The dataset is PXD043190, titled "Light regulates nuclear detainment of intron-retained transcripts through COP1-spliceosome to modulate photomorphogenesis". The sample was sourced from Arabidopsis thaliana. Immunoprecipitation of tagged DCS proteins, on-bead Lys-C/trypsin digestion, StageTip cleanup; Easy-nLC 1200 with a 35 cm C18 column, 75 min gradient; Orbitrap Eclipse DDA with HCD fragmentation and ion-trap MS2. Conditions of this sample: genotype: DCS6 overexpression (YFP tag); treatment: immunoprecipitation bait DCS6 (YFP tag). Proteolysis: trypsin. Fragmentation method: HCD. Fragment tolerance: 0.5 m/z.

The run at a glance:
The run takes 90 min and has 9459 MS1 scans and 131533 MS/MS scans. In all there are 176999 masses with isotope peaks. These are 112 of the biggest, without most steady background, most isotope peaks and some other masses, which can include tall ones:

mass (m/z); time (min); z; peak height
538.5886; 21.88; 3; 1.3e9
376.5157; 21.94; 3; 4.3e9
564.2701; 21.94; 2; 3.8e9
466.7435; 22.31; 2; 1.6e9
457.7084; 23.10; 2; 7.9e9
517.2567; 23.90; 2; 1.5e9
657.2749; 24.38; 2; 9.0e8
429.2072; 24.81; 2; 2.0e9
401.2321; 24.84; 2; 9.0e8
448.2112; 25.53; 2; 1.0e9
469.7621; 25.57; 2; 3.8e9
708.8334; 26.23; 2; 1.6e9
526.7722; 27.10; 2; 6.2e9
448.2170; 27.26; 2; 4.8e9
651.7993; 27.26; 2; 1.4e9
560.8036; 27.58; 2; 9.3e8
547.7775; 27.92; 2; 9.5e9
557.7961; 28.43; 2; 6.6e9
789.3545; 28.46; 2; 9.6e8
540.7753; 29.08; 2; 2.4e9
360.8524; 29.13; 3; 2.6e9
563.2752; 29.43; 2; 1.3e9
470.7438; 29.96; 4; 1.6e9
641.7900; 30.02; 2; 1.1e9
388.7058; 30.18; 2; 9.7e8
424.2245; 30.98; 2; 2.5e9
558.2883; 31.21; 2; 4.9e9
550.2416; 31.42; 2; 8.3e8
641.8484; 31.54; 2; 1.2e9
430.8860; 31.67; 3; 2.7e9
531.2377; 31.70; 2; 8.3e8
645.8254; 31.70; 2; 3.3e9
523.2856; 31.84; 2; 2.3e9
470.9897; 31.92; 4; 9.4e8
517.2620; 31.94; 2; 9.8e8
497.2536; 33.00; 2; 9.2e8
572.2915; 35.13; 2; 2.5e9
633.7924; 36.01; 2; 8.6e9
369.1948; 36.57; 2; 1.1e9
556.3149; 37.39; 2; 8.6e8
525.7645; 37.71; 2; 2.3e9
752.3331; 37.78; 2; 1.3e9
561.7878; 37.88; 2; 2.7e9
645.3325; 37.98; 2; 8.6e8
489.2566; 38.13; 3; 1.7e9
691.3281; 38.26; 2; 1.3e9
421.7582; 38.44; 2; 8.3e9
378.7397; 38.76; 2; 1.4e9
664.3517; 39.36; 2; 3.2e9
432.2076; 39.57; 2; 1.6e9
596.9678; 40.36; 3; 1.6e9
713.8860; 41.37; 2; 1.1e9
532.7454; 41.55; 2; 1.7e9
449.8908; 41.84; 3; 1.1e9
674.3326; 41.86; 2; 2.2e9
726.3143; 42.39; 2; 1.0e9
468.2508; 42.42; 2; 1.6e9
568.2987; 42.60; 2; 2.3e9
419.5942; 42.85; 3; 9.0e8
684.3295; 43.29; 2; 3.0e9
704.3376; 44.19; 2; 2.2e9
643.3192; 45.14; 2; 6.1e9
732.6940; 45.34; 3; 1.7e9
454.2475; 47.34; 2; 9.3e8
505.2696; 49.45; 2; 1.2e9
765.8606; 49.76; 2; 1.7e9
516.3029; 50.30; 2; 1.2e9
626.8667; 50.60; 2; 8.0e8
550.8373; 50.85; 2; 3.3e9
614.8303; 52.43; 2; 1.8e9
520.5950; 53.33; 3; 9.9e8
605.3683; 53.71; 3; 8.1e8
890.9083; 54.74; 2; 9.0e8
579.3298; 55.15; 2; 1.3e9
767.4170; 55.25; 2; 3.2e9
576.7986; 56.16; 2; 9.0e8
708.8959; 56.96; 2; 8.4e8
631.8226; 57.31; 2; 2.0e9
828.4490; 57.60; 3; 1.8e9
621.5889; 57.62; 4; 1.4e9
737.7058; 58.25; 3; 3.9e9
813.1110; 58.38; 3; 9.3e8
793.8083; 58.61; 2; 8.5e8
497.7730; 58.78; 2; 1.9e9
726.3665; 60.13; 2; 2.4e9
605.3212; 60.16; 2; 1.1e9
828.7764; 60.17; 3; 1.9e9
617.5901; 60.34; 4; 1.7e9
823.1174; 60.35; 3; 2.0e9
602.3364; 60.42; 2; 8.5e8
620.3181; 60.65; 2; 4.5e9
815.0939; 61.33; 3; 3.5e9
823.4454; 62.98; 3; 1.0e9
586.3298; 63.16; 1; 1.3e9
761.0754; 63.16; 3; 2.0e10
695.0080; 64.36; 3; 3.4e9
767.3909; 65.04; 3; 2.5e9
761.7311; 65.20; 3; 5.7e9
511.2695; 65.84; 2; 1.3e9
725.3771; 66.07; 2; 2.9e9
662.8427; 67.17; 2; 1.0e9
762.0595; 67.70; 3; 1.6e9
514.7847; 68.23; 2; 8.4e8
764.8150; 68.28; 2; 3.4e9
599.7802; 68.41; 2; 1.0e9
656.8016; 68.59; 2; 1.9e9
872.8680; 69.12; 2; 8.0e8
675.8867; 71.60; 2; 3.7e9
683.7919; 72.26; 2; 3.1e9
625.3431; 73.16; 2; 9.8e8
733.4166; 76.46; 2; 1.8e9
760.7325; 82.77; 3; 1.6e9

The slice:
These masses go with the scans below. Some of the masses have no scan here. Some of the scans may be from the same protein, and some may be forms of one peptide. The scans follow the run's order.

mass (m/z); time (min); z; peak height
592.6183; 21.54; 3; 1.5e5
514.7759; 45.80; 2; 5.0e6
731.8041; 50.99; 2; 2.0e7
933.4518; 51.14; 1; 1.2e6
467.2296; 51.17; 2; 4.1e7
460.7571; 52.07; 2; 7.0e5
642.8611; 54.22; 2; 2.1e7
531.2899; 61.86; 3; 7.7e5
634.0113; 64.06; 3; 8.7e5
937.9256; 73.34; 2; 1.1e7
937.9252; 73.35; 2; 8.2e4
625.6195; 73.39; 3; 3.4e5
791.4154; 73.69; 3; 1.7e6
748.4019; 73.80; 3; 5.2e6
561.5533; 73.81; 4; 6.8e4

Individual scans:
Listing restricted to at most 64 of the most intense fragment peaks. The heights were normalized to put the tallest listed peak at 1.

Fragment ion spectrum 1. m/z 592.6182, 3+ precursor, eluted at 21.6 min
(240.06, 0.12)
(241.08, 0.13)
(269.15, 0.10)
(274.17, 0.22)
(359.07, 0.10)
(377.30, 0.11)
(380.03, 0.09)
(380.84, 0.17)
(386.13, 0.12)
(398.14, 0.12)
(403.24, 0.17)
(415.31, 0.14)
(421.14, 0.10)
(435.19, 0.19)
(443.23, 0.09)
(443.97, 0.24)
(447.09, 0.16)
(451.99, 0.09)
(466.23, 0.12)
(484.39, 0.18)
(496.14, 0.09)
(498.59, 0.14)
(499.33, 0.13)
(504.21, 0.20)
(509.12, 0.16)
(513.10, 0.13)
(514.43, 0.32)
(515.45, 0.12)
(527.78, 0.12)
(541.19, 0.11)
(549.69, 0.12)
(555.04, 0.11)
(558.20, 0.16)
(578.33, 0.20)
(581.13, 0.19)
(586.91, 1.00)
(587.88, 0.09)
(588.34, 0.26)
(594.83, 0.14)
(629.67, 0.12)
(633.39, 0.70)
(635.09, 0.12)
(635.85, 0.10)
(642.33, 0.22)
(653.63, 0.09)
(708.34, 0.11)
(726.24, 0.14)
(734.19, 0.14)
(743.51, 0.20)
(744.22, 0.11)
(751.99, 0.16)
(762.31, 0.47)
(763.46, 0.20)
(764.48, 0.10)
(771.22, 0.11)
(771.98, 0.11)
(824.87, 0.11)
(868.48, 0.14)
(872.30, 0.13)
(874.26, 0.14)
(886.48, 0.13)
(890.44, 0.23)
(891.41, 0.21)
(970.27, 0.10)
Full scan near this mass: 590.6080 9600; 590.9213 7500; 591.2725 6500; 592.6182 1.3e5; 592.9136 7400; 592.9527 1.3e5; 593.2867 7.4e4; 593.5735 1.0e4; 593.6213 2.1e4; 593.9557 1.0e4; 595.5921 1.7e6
Fragment annotation: y2 +VR = 274.17, y3 +E = 403.24, y4 +T = 504.21, y5 +E = 633.39, y6 +E = 762.31, y7 +Q = 890.44, b4 = 514.43, b5 +K = 642.33, b7 +ED = 886.48, b7^2+ = 443.97, b12^2+ = 751.99, b2-17 = 269.15, b3-17 = 398.14, parent-18^3+ = 586.91, b4 isotope = 515.45, y6 isotope = 763.46
Possible identities:
#1 EREVKEDQEETEVR - 99%
Protein: Transcription factor TCP13 (TCP13, Q9S7W5)

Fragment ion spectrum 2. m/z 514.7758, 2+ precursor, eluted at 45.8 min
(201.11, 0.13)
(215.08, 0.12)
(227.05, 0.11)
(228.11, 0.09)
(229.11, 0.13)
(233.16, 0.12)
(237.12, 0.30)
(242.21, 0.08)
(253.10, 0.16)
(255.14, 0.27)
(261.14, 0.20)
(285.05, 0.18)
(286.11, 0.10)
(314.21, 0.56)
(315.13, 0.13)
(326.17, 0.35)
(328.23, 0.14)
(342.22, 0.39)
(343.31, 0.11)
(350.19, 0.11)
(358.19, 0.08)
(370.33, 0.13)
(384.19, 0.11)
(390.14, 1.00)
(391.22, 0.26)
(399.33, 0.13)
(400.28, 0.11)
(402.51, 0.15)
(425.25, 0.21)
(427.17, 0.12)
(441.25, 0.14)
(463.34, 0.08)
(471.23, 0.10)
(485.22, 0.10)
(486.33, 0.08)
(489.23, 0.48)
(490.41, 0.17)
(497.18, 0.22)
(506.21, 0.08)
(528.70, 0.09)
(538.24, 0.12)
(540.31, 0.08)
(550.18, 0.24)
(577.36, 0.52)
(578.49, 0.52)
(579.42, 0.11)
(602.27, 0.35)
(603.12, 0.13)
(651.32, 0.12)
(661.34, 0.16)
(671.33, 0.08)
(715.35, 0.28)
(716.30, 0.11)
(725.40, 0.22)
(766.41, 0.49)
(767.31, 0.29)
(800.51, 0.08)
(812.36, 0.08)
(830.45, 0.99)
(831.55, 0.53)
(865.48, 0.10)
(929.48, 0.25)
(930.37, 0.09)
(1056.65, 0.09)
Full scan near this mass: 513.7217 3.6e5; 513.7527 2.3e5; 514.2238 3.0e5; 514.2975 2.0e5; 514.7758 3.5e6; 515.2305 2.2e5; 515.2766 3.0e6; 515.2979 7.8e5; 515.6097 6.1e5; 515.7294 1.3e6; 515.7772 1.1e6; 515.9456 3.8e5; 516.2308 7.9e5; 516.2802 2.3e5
Fragment annotation: y2 +M[Oxidation]S = 253.10, y3 +H = 390.14, y4 +V = 489.23, y5 +I = 602.27, y6 +L = 715.35, y6^2+ = 358.19, y7 +D = 830.45, y8 +V = 929.48, b3 +VVD = 314.21, b4 +L = 427.17, b5 +I = 540.31, y4-18 = 471.23, y7-18 = 812.36, y3 isotope = 391.22, y4 isotope = 490.41, y5 isotope = 603.12, y6 isotope = 716.30, y7 isotope = 831.55, y8 isotope = 930.37
Possible identities:
#1 VVDLIVHM[Oxidation]S - 99%
Protein: Glyceraldehyde-3-phosphate dehydrogenase GAPC1, cytosolic (GAPC1, P25858) (or a close relative)

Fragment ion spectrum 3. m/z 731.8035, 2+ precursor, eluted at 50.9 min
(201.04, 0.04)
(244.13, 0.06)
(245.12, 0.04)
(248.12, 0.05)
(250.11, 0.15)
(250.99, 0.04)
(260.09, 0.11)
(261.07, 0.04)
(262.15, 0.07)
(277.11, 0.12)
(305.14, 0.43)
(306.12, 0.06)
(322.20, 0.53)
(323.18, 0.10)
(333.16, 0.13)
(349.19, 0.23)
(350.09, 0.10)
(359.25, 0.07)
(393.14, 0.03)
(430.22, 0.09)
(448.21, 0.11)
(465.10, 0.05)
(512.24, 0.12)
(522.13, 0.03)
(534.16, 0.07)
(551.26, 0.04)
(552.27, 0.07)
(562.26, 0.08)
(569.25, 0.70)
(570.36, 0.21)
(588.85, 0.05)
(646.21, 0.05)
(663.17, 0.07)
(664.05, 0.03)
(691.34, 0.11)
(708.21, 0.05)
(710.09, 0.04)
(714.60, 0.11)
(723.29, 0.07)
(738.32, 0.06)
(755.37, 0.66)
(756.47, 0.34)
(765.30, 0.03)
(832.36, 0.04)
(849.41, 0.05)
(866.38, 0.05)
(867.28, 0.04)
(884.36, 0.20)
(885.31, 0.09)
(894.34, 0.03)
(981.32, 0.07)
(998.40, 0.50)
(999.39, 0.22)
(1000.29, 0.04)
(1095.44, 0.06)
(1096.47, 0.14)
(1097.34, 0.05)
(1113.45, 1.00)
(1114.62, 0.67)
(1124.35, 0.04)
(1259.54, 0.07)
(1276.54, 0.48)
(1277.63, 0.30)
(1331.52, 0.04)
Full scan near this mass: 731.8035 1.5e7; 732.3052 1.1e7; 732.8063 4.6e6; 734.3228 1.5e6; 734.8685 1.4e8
Fragment annotation: y2 +SR = 262.15, y3 +S = 349.19, y4 +Y = 512.24, y5 +G = 569.25, y6 +W = 755.37, y7 +E = 884.36, y8 +N = 998.40, y9 +D = 1113.45, y10 +Y = 1276.54, b3 +WYD = 465.10, b5 +NE = 708.21, b6 +W = 894.34, y2-18 = 244.13, y5-17 = 552.27, y6-17 = 738.32, y8-17 = 981.32, y9-18 = 1095.44, y10-17 = 1259.54, b2-17 = 333.16, b4-17 = 562.26, b5-17 = 691.34, a2 = 322.20, y9-17 or b8-18 = 1096.47, y5 isotope = 570.36, y6 isotope = 756.47, y7 isotope = 885.31, y8 isotope = 999.39, y9 isotope = 1114.62, y10 isotope = 1277.63
Possible identities:
#1 WYDNEWGYSSR - 99%
Protein: Glyceraldehyde-3-phosphate dehydrogenase GAPC1, cytosolic (GAPC1, P25858) (or a close relative)

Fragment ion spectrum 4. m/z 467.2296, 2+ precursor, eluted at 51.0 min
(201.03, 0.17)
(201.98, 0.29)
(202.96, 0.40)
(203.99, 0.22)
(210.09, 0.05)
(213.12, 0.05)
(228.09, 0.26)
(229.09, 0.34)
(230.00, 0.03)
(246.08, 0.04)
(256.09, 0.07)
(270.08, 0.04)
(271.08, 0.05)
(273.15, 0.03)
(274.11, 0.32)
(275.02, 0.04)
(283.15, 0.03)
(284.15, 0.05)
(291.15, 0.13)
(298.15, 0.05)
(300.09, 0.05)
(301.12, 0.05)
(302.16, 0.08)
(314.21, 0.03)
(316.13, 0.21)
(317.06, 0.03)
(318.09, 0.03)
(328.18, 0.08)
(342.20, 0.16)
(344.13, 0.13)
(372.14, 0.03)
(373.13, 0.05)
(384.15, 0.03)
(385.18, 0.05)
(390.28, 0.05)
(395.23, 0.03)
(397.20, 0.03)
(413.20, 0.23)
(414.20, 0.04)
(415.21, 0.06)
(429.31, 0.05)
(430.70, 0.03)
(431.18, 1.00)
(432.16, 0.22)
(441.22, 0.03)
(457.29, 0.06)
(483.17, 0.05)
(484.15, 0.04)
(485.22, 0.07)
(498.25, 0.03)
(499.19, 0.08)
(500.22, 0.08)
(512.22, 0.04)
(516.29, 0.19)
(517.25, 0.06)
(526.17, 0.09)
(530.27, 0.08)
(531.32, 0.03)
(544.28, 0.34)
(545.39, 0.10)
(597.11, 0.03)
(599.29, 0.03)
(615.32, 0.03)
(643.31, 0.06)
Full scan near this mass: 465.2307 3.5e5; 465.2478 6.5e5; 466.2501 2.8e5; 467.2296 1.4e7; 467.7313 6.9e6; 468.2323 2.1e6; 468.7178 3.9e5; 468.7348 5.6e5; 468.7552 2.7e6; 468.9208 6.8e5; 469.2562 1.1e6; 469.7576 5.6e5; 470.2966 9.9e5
Fragment annotation: y3 +SNA = 291.15, y4 +V = 390.28, b2 +SD = 202.96, b3 +L = 316.13, b4 +D = 431.18, b5 +I = 544.28, b6 +V = 643.31, y3-18 = 273.15, y3-17 = 274.11, y4-18 = 372.14, y4-17 = 373.13, y5-18 = 485.22, b3-18 = 298.15, b4-18 = 413.20, b5-18 = 526.17, a5 = 516.29, b4-18 isotope = 414.20, b4 isotope = 432.16, b5 isotope = 545.39
Possible identities:
#1 SDLDIVSNA - 99%
Protein: Glyceraldehyde-3-phosphate dehydrogenase GAPC1, cytosolic (GAPC1, P25858) (or a close relative)

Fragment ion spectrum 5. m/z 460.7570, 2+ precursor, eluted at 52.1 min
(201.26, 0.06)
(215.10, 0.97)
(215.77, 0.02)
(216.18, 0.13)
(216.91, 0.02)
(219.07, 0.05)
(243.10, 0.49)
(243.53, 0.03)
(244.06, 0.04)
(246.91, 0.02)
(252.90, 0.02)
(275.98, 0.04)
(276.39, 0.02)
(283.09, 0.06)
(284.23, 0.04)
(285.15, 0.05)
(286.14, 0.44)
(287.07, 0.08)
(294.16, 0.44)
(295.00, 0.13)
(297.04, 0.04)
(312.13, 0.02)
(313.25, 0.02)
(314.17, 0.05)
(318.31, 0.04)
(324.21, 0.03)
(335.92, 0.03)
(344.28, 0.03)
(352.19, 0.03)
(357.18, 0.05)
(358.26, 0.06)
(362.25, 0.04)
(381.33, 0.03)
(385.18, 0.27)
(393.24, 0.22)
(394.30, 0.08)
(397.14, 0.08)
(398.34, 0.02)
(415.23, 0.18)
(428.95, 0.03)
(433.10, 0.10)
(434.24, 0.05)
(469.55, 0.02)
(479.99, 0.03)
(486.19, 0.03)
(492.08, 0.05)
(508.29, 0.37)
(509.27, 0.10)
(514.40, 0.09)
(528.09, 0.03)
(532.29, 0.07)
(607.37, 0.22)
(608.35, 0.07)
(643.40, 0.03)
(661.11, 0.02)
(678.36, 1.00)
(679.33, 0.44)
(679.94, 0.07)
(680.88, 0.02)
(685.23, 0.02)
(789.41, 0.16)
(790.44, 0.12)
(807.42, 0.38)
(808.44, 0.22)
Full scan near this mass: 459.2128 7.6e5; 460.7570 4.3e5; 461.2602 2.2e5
Fragment annotation: y2 +FK = 294.16, y3 +V = 393.24, y4 +D = 508.29, y5 +V = 607.37, y6 +A = 678.36, y7 +E = 807.42, b2 +LE = 243.10, b3 +A = 314.17, y7-18 = 789.41, a2 = 215.10, a3 = 286.14, y3 isotope = 394.30, y4 isotope = 509.27, y5 isotope = 608.35, y6 isotope = 679.33, y7 isotope = 808.44
Possible identities:
#1 LEAVDVFK - 99%
Protein: Pre-mRNA-processing protein 40B (PRP40B, F4JCC1)

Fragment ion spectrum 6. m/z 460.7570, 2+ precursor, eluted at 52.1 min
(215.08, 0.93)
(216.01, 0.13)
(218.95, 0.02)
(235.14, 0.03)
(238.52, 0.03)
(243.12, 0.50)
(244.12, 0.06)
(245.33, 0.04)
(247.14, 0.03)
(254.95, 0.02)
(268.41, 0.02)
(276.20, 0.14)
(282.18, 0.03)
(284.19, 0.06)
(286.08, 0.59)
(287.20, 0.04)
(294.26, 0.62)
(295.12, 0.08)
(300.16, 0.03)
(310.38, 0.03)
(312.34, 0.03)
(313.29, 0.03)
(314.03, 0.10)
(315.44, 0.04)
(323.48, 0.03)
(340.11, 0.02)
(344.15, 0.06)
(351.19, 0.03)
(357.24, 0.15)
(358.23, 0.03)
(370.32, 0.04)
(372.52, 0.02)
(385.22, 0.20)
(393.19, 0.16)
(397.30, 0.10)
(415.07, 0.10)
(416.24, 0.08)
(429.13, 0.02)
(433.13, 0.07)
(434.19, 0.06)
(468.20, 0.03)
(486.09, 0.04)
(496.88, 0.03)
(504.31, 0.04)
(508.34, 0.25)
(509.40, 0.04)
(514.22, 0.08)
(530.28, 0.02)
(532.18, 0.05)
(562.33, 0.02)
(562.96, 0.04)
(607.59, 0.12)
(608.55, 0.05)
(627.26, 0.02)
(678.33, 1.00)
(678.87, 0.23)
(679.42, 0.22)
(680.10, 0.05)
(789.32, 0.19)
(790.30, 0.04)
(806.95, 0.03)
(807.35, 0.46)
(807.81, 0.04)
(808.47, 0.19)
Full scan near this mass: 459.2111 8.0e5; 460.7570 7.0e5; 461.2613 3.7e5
The same precursor as scan 5 and at about the same time. Shared peaks include scan 5's b2, b3, y2, y3, y4, y6 and y7.
Fragment annotation: y2 +FK = 294.26, y3 +V = 393.19, y4 +D = 508.34, y6 +AV = 678.33, y7 +E = 807.35, b2 +LE = 243.12, b3 +A = 314.03, b6 +VDV = 627.26, y2-18 = 276.20, y7-18 = 789.32, a2 = 215.08, a3 = 286.08, a4 = 385.22, y4 isotope = 509.40
Possible identities:
#1 LEAVDVFK - 98%
Protein: Pre-mRNA-processing protein 40B (PRP40B, F4JCC1)

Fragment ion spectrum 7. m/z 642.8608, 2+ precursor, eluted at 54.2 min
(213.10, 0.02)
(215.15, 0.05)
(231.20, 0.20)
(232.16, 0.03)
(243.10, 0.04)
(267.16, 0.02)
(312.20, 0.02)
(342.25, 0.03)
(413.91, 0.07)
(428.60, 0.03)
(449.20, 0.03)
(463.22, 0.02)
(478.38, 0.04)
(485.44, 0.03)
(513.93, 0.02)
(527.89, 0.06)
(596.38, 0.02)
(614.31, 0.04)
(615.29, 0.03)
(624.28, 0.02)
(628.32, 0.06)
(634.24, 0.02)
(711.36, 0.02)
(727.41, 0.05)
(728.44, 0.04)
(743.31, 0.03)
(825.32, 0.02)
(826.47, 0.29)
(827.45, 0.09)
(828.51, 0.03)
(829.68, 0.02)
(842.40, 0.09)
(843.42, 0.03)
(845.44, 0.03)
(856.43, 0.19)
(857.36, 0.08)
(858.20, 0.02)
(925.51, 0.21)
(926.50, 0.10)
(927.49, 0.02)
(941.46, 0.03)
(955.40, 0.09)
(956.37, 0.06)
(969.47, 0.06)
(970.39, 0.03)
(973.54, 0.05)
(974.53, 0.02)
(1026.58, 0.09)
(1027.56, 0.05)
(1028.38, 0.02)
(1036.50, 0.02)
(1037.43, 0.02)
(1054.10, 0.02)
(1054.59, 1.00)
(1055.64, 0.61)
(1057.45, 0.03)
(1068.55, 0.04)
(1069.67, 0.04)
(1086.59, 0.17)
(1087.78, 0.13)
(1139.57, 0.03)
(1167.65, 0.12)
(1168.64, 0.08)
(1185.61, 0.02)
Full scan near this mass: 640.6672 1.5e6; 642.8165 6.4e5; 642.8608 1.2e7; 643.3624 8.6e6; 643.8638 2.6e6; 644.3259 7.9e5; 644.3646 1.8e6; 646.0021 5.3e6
Fragment annotation: y2 +LV = 231.20, y7 = 845.44, y8 +Q = 973.54, y9 +L = 1086.59, b3 +VVL = 312.20, b5 +QR = 596.38, b6 +D = 711.36, b7 +D = 826.47, b8 +V = 925.51, b9 +E = 1054.59, b10 +L = 1167.65, y3-18 = 342.25, y9-18 = 1068.55, a9 = 1026.58, b8 isotope = 926.50, y8 isotope = 974.53, b9 isotope = 1055.64, y9 isotope = 1087.78
Possible identities:
#1 VVLQRDDVELV - 99%
Protein: Glyceraldehyde-3-phosphate dehydrogenase GAPC1, cytosolic (GAPC1, P25858) (or a close relative)

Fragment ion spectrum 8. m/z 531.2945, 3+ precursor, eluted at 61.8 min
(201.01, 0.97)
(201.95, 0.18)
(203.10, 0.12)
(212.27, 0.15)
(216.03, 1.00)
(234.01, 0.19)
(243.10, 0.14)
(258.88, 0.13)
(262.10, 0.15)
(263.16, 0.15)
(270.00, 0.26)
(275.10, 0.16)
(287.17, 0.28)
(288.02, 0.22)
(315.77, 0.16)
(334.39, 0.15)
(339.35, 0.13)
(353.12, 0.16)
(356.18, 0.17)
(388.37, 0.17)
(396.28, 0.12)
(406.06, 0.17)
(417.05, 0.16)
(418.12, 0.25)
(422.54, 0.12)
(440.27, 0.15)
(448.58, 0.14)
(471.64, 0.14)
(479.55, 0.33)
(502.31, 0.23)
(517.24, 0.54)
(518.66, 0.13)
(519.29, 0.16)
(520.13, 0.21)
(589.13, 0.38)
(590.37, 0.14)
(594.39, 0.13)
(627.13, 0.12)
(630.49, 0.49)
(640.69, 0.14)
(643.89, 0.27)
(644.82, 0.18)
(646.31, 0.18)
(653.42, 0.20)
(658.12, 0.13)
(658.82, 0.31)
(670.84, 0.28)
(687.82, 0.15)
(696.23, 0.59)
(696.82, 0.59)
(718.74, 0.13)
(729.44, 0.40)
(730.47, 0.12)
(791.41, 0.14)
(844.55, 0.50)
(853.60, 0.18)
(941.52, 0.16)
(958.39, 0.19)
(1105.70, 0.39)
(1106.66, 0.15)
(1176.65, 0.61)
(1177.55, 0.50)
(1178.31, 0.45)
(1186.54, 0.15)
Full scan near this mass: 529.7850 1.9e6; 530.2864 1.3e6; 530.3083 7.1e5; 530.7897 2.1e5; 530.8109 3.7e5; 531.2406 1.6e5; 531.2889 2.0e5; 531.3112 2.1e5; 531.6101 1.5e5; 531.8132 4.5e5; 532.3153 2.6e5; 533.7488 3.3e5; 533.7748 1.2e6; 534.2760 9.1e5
Fragment annotation: y2 +KK = 275.10, y3 +L = 388.37, y4 +E = 517.24, y5 +L = 630.49, y5^2+ = 315.77, y6 +V = 729.44, y7 +D = 844.55, y8 +N = 958.39, y8^2+ = 479.55, y9 +F = 1105.70, y10 +A = 1176.65, y10^2+ = 589.13, y12^2+ +SQ = 696.82, b2 +SI = 201.01, b11-18 = 1186.54, y6 isotope = 730.47, y9 isotope = 1106.66, y10 isotope = 1177.55
Possible identities:
#1 SISQAFNDVLELKK - 99%
Protein: F1L3.14 (Q9LNR0)

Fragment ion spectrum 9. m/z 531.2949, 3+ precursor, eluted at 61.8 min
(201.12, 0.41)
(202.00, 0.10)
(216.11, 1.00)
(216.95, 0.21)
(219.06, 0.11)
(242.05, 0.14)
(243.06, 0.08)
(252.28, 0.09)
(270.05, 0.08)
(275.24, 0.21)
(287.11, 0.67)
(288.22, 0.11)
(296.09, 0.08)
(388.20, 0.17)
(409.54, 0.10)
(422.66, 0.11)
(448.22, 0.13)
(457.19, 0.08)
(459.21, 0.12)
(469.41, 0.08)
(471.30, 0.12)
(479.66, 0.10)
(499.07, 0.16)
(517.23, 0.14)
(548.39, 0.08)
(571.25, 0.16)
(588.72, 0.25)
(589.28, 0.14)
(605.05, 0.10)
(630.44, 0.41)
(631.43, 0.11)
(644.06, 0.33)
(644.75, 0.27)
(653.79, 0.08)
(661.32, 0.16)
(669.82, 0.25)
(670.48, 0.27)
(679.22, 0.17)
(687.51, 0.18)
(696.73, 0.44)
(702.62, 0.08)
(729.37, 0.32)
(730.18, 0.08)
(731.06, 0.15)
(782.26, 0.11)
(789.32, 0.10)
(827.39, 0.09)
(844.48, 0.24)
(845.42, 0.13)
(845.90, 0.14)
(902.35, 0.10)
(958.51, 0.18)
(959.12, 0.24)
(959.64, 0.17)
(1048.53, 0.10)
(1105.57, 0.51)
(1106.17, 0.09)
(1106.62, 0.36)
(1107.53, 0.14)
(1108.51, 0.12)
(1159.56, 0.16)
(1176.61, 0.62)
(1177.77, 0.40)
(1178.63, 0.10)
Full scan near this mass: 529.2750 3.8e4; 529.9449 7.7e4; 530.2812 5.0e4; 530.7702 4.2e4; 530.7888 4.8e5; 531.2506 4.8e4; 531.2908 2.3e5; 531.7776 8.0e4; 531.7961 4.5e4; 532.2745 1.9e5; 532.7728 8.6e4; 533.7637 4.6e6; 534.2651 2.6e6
Same precursor as scan 8 and at about the same time. Recurring here: that scan's y6, y7, y8, y8^2+, y9, y10, y10^2+ and y12^2+.
Fragment annotation: y2 +KK = 275.24, y3 +L = 388.20, y4 +E = 517.23, y5 +L = 630.44, y6 +V = 729.37, y7 +D = 844.48, y7^2+ = 422.66, y8 +N = 958.51, y8^2+ = 479.66, y9 +F = 1105.57, y10 +A = 1176.61, y10^2+ = 588.72, y12^2+ +SQ = 696.73, b2 +SI = 201.12, y10-17 = 1159.56, y11-18^2+ = 644.06, y12-18^2+ = 687.51, b3-18 = 270.05, y5 isotope = 631.43, y6 isotope = 730.18, y7 isotope = 845.42, y10 isotope = 1177.77
Possible identities:
#1 SISQAFNDVLELKK - 99%
Protein: F1L3.14 (Q9LNR0)

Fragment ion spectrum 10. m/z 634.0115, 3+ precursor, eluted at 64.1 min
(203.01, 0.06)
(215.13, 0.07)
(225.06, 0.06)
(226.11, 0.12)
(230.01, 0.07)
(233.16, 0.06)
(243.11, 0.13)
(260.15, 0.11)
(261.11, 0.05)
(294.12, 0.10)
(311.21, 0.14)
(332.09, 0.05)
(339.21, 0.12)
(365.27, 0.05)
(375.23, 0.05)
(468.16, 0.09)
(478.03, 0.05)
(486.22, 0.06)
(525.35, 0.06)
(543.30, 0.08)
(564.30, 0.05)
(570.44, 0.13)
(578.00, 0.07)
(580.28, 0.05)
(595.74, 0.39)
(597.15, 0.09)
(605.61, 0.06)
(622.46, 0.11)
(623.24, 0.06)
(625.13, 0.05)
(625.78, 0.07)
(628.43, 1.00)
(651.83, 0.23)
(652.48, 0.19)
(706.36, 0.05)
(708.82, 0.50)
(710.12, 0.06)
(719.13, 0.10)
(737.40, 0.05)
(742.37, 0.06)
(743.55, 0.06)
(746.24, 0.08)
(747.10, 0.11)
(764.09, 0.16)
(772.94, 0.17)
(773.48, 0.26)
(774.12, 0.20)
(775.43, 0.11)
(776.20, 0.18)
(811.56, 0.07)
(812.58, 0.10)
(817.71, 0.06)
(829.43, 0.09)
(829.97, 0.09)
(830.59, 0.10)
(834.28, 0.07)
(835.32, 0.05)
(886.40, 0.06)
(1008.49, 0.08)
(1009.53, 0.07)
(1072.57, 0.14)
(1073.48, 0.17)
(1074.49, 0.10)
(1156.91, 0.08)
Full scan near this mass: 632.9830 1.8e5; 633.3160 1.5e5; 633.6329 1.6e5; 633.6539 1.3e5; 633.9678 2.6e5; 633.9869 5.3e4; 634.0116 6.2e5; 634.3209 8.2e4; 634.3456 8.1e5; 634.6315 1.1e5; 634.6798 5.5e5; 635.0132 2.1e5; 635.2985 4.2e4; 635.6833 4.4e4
Fragment annotation: y2 +LK = 260.15, y5^2+ +ETM = 311.21, y10^2+ = 595.74, y11^2+ +I = 651.83, y12^2+ +L = 708.82, y13^2+ +E = 772.94, y14^2+ +I = 829.43, y15^2+ +N = 886.40, b2 +QN = 243.11, y13-18^2+ = 764.09, b2-18 = 225.06, b2-17 = 226.11, b3-17 = 339.21, b4-17 = 468.16, b5-18 = 580.28, a2 = 215.13, parent-18^3+ = 628.43
Possible identities:
#1 QNIELISDRPLETMLK - 99%
Protein: Dihydropyrimidine dehydrogenase (NADP(+)), chloroplastic (PYD1, Q9LVI9)

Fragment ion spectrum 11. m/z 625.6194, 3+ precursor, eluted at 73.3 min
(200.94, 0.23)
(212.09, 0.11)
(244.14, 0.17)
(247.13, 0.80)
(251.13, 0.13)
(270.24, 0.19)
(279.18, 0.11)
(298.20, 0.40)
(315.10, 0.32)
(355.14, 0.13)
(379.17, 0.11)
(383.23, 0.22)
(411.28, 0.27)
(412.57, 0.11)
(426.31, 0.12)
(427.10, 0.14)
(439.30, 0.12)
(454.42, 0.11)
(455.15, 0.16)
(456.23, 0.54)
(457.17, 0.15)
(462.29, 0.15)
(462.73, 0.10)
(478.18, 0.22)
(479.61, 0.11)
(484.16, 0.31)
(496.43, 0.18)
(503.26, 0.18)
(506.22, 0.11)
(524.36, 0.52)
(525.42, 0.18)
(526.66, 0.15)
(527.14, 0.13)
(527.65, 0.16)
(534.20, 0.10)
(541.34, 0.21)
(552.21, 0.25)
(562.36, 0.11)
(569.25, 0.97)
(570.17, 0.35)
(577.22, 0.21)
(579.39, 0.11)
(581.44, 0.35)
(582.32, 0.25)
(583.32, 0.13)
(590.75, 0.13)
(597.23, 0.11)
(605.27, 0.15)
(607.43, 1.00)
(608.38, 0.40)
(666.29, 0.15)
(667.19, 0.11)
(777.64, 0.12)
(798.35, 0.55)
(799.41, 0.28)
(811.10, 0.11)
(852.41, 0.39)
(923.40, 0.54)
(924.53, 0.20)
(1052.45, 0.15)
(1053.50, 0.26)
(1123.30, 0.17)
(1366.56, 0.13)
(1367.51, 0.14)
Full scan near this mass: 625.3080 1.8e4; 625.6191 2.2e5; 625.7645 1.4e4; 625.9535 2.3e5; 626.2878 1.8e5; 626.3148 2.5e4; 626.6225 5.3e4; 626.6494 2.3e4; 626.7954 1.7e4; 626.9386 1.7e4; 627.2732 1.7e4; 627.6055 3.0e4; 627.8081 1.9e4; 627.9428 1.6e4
Fragment annotation: y2 +VE = 247.13, b2 +NP = 212.09, b4 +ED = 456.23, b5 +I = 569.25, b6 +P = 666.29, b7 +W = 852.41, b8 +A = 923.40, b8^2+ = 462.29, b9 +E = 1052.45, b10^2+ +A = 562.36, b11^2+ +G = 590.75, b13 +AD = 1366.56, b5-17 = 552.21, b4 isotope = 457.17, b5 isotope = 570.17, b8 isotope = 924.53, b13 isotope = 1367.51
Possible identities:
#1 NPEDIPWAEAGADYVVE - 99%
Protein: Glyceraldehyde-3-phosphate dehydrogenase GAPC1, cytosolic (GAPC1, P25858)

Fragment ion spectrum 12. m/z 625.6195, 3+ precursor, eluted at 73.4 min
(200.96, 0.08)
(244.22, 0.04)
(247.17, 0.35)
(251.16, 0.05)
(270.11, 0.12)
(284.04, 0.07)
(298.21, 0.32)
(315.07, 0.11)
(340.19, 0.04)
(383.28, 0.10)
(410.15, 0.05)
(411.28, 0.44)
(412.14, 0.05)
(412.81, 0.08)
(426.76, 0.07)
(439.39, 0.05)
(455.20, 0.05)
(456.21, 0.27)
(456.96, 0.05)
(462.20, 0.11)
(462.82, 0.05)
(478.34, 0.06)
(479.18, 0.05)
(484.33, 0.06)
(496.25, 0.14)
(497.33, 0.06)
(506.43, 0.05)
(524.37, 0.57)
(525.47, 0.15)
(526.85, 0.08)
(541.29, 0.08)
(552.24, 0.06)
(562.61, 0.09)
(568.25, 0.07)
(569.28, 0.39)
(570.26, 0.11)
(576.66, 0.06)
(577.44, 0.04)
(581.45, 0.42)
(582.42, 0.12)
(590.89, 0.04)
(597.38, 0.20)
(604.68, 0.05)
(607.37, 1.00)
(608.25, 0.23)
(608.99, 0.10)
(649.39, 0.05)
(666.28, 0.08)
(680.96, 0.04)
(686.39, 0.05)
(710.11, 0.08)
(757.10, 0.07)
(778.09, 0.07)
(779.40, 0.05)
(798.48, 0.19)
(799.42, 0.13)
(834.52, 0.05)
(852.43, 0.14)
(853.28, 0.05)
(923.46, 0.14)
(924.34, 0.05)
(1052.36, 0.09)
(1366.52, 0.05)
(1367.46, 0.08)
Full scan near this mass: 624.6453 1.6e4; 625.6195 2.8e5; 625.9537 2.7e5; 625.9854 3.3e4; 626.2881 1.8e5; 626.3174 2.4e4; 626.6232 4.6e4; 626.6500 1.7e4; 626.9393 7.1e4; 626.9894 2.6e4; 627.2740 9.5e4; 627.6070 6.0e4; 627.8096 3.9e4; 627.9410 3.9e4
The same precursor as scan 11 and at about the same time. The peaks in common include scan 11's b7, b8, b8^2+, b9, b10^2+, b11^2+, b13 and y2.
Fragment annotation: y2 +VE = 247.17, b4 = 456.21, b5 +I = 569.28, b6 +P = 666.28, b7 +W = 852.43, b8 +A = 923.46, b8^2+ = 462.20, b9 +E = 1052.36, b9^2+ = 526.85, b10^2+ +A = 562.61, b11^2+ +G = 590.89, b13 +AD = 1366.52, b5-17 = 552.24, b6-17 = 649.39, a5 = 541.29, b5 isotope = 570.26, b7 isotope = 853.28, b8 isotope = 924.34
Possible identities:
#1 NPEDIPWAEAGADYVVE - 99%
Protein: Glyceraldehyde-3-phosphate dehydrogenase GAPC1, cytosolic (GAPC1, P25858)

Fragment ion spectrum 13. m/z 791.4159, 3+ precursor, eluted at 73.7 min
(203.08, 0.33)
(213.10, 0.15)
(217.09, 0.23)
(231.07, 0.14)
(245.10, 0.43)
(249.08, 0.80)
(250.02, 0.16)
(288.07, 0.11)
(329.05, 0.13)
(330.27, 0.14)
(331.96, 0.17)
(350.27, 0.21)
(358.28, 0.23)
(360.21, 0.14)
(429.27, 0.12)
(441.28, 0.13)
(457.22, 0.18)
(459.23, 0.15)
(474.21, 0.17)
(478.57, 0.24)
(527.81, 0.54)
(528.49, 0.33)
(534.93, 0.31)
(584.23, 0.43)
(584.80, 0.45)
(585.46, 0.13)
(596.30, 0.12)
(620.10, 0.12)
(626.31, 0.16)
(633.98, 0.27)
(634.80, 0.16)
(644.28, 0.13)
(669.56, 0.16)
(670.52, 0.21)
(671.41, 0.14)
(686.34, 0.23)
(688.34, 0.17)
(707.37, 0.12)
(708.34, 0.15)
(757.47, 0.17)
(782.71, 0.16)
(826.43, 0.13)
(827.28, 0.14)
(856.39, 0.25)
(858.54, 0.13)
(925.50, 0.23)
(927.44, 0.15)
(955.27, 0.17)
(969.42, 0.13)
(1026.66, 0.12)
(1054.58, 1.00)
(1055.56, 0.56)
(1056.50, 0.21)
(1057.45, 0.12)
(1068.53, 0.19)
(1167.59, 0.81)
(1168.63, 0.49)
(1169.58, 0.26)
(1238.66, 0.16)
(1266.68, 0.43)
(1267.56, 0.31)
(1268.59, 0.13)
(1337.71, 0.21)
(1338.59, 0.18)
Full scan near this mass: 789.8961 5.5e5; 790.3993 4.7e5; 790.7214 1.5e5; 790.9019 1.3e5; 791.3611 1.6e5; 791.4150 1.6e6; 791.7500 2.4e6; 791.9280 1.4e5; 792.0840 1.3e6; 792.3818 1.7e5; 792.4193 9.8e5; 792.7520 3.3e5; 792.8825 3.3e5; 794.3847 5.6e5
Relative to scan 7, the neutral mass is about 1087.52 Da heavier. The peaks in common include scan 7's b5, b7, b8, b9 and b10.
Fragment annotation: y2 +TE = 249.08, y3 +T = 350.27, y6 +PFI = 707.37, b5 = 596.30, b7 +DD = 826.43, b8 +V = 925.50, b9 +E = 1054.58, b9^2+ = 527.81, b10 +L = 1167.59, b10^2+ = 584.80, b11 +V = 1266.68, b11^2+ = 633.98, b12 +A = 1337.71, b12^2+ = 669.56, y2-18 = 231.07, b9 isotope = 1055.56, b10 isotope = 1168.63, b11 isotope = 1267.56, b12 isotope = 1338.59
Possible identities:
#1 VVLQRDDVELVAVNDPFITTE - 99%
Protein: Glyceraldehyde-3-phosphate dehydrogenase GAPC1, cytosolic (GAPC1, P25858) (or a close relative)

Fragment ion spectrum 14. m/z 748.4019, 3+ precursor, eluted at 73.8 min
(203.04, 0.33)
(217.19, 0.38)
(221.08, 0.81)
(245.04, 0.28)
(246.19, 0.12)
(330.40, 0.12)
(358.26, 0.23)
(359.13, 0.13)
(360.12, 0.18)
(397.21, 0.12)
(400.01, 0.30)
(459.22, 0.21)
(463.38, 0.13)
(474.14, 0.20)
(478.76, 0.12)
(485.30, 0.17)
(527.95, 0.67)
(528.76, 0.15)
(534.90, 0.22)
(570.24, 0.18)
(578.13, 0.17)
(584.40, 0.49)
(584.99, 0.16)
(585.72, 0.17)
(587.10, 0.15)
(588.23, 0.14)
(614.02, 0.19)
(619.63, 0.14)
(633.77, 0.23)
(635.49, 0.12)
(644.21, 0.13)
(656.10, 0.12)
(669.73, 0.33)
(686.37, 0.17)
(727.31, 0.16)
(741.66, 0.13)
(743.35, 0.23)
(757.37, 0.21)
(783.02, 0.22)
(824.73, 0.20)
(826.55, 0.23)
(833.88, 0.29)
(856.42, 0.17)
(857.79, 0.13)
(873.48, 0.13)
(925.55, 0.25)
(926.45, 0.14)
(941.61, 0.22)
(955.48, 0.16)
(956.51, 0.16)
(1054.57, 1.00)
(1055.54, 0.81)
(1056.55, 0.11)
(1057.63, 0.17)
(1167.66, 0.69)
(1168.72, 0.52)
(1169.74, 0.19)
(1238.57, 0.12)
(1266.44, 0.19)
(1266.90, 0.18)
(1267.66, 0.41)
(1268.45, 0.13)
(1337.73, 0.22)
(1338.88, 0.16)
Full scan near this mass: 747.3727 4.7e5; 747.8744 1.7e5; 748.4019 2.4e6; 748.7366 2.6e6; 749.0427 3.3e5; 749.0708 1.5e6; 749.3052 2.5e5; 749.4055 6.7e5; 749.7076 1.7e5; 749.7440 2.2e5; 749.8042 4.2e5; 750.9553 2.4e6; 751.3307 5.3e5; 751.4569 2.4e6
Relative to scan 13, this peptide measures about 129.04 Da lighter. Recurring here: scan 13's b8, b9, b9^2+, b10, b10^2+, b11^2+, b12 and b12^2+. Shifted by that mass: scan 13's y3 to 221.08 (y2 here).
Fragment annotation: y2 +TT = 221.08, b7 = 826.55, b8 +V = 925.55, b8^2+ = 463.38, b9 +E = 1054.57, b9^2+ = 527.95, b10 +L = 1167.66, b10^2+ = 584.40, b11^2+ +V = 633.77, b12 +A = 1337.73, b12^2+ = 669.73, b17^2+ = 955.48, b8 isotope = 926.45, b9 isotope = 1055.54, b10 isotope = 1168.72, b12 isotope = 1338.88
Possible identities:
#1 VVLQRDDVELVAVNDPFITT - 90%
Protein: Glyceraldehyde-3-phosphate dehydrogenase GAPC1, cytosolic (GAPC1, P25858) (or a close relative)

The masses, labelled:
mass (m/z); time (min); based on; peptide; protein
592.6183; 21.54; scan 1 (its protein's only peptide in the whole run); EREVKEDQEETEVR; TCP13 (rests on one peptide)
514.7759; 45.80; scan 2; VVDLIVHM[Oxidation]S; GAPC1 (or a close relative)
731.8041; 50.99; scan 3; WYDNEWGYSSR; GAPC1 (or a close relative)
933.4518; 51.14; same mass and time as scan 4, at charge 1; SDLDIVSNA; GAPC1 (or a close relative)
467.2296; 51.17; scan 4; SDLDIVSNA; GAPC1 (or a close relative)
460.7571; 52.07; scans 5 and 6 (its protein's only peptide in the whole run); LEAVDVFK; PRP40B (rests on one peptide)
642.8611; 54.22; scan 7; VVLQRDDVELV; GAPC1 (or a close relative)
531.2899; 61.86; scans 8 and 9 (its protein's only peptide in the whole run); SISQAFNDVLELKK; F1L3.14 (Q9LNR0) (rests on one peptide)
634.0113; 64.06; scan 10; QNIELISDRPLETMLK; PYD1
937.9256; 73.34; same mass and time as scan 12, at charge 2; NPEDIPWAEAGADYVVE; GAPC1
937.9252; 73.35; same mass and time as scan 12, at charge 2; NPEDIPWAEAGADYVVE; GAPC1
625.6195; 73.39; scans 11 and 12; NPEDIPWAEAGADYVVE; GAPC1
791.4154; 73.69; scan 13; VVLQRDDVELVAVNDPFITTE; GAPC1 (or a close relative)
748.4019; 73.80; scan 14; VVLQRDDVELVAVNDPFITT; GAPC1 (or a close relative)
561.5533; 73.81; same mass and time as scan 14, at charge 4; VVLQRDDVELVAVNDPFITT; GAPC1 (or a close relative)

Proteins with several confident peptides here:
- Scans 2, 3, 4, 7, 11, 12, 13 and 14: 7 peptides of Glyceraldehyde-3-phosphate dehydrogenase GAPC1, cytosolic (GAPC1, P25858). These scans cover residues 23-43, 85-101, 146-154 and 317-336 of its 338 residues. 6 of the peptides could also come from a close relative.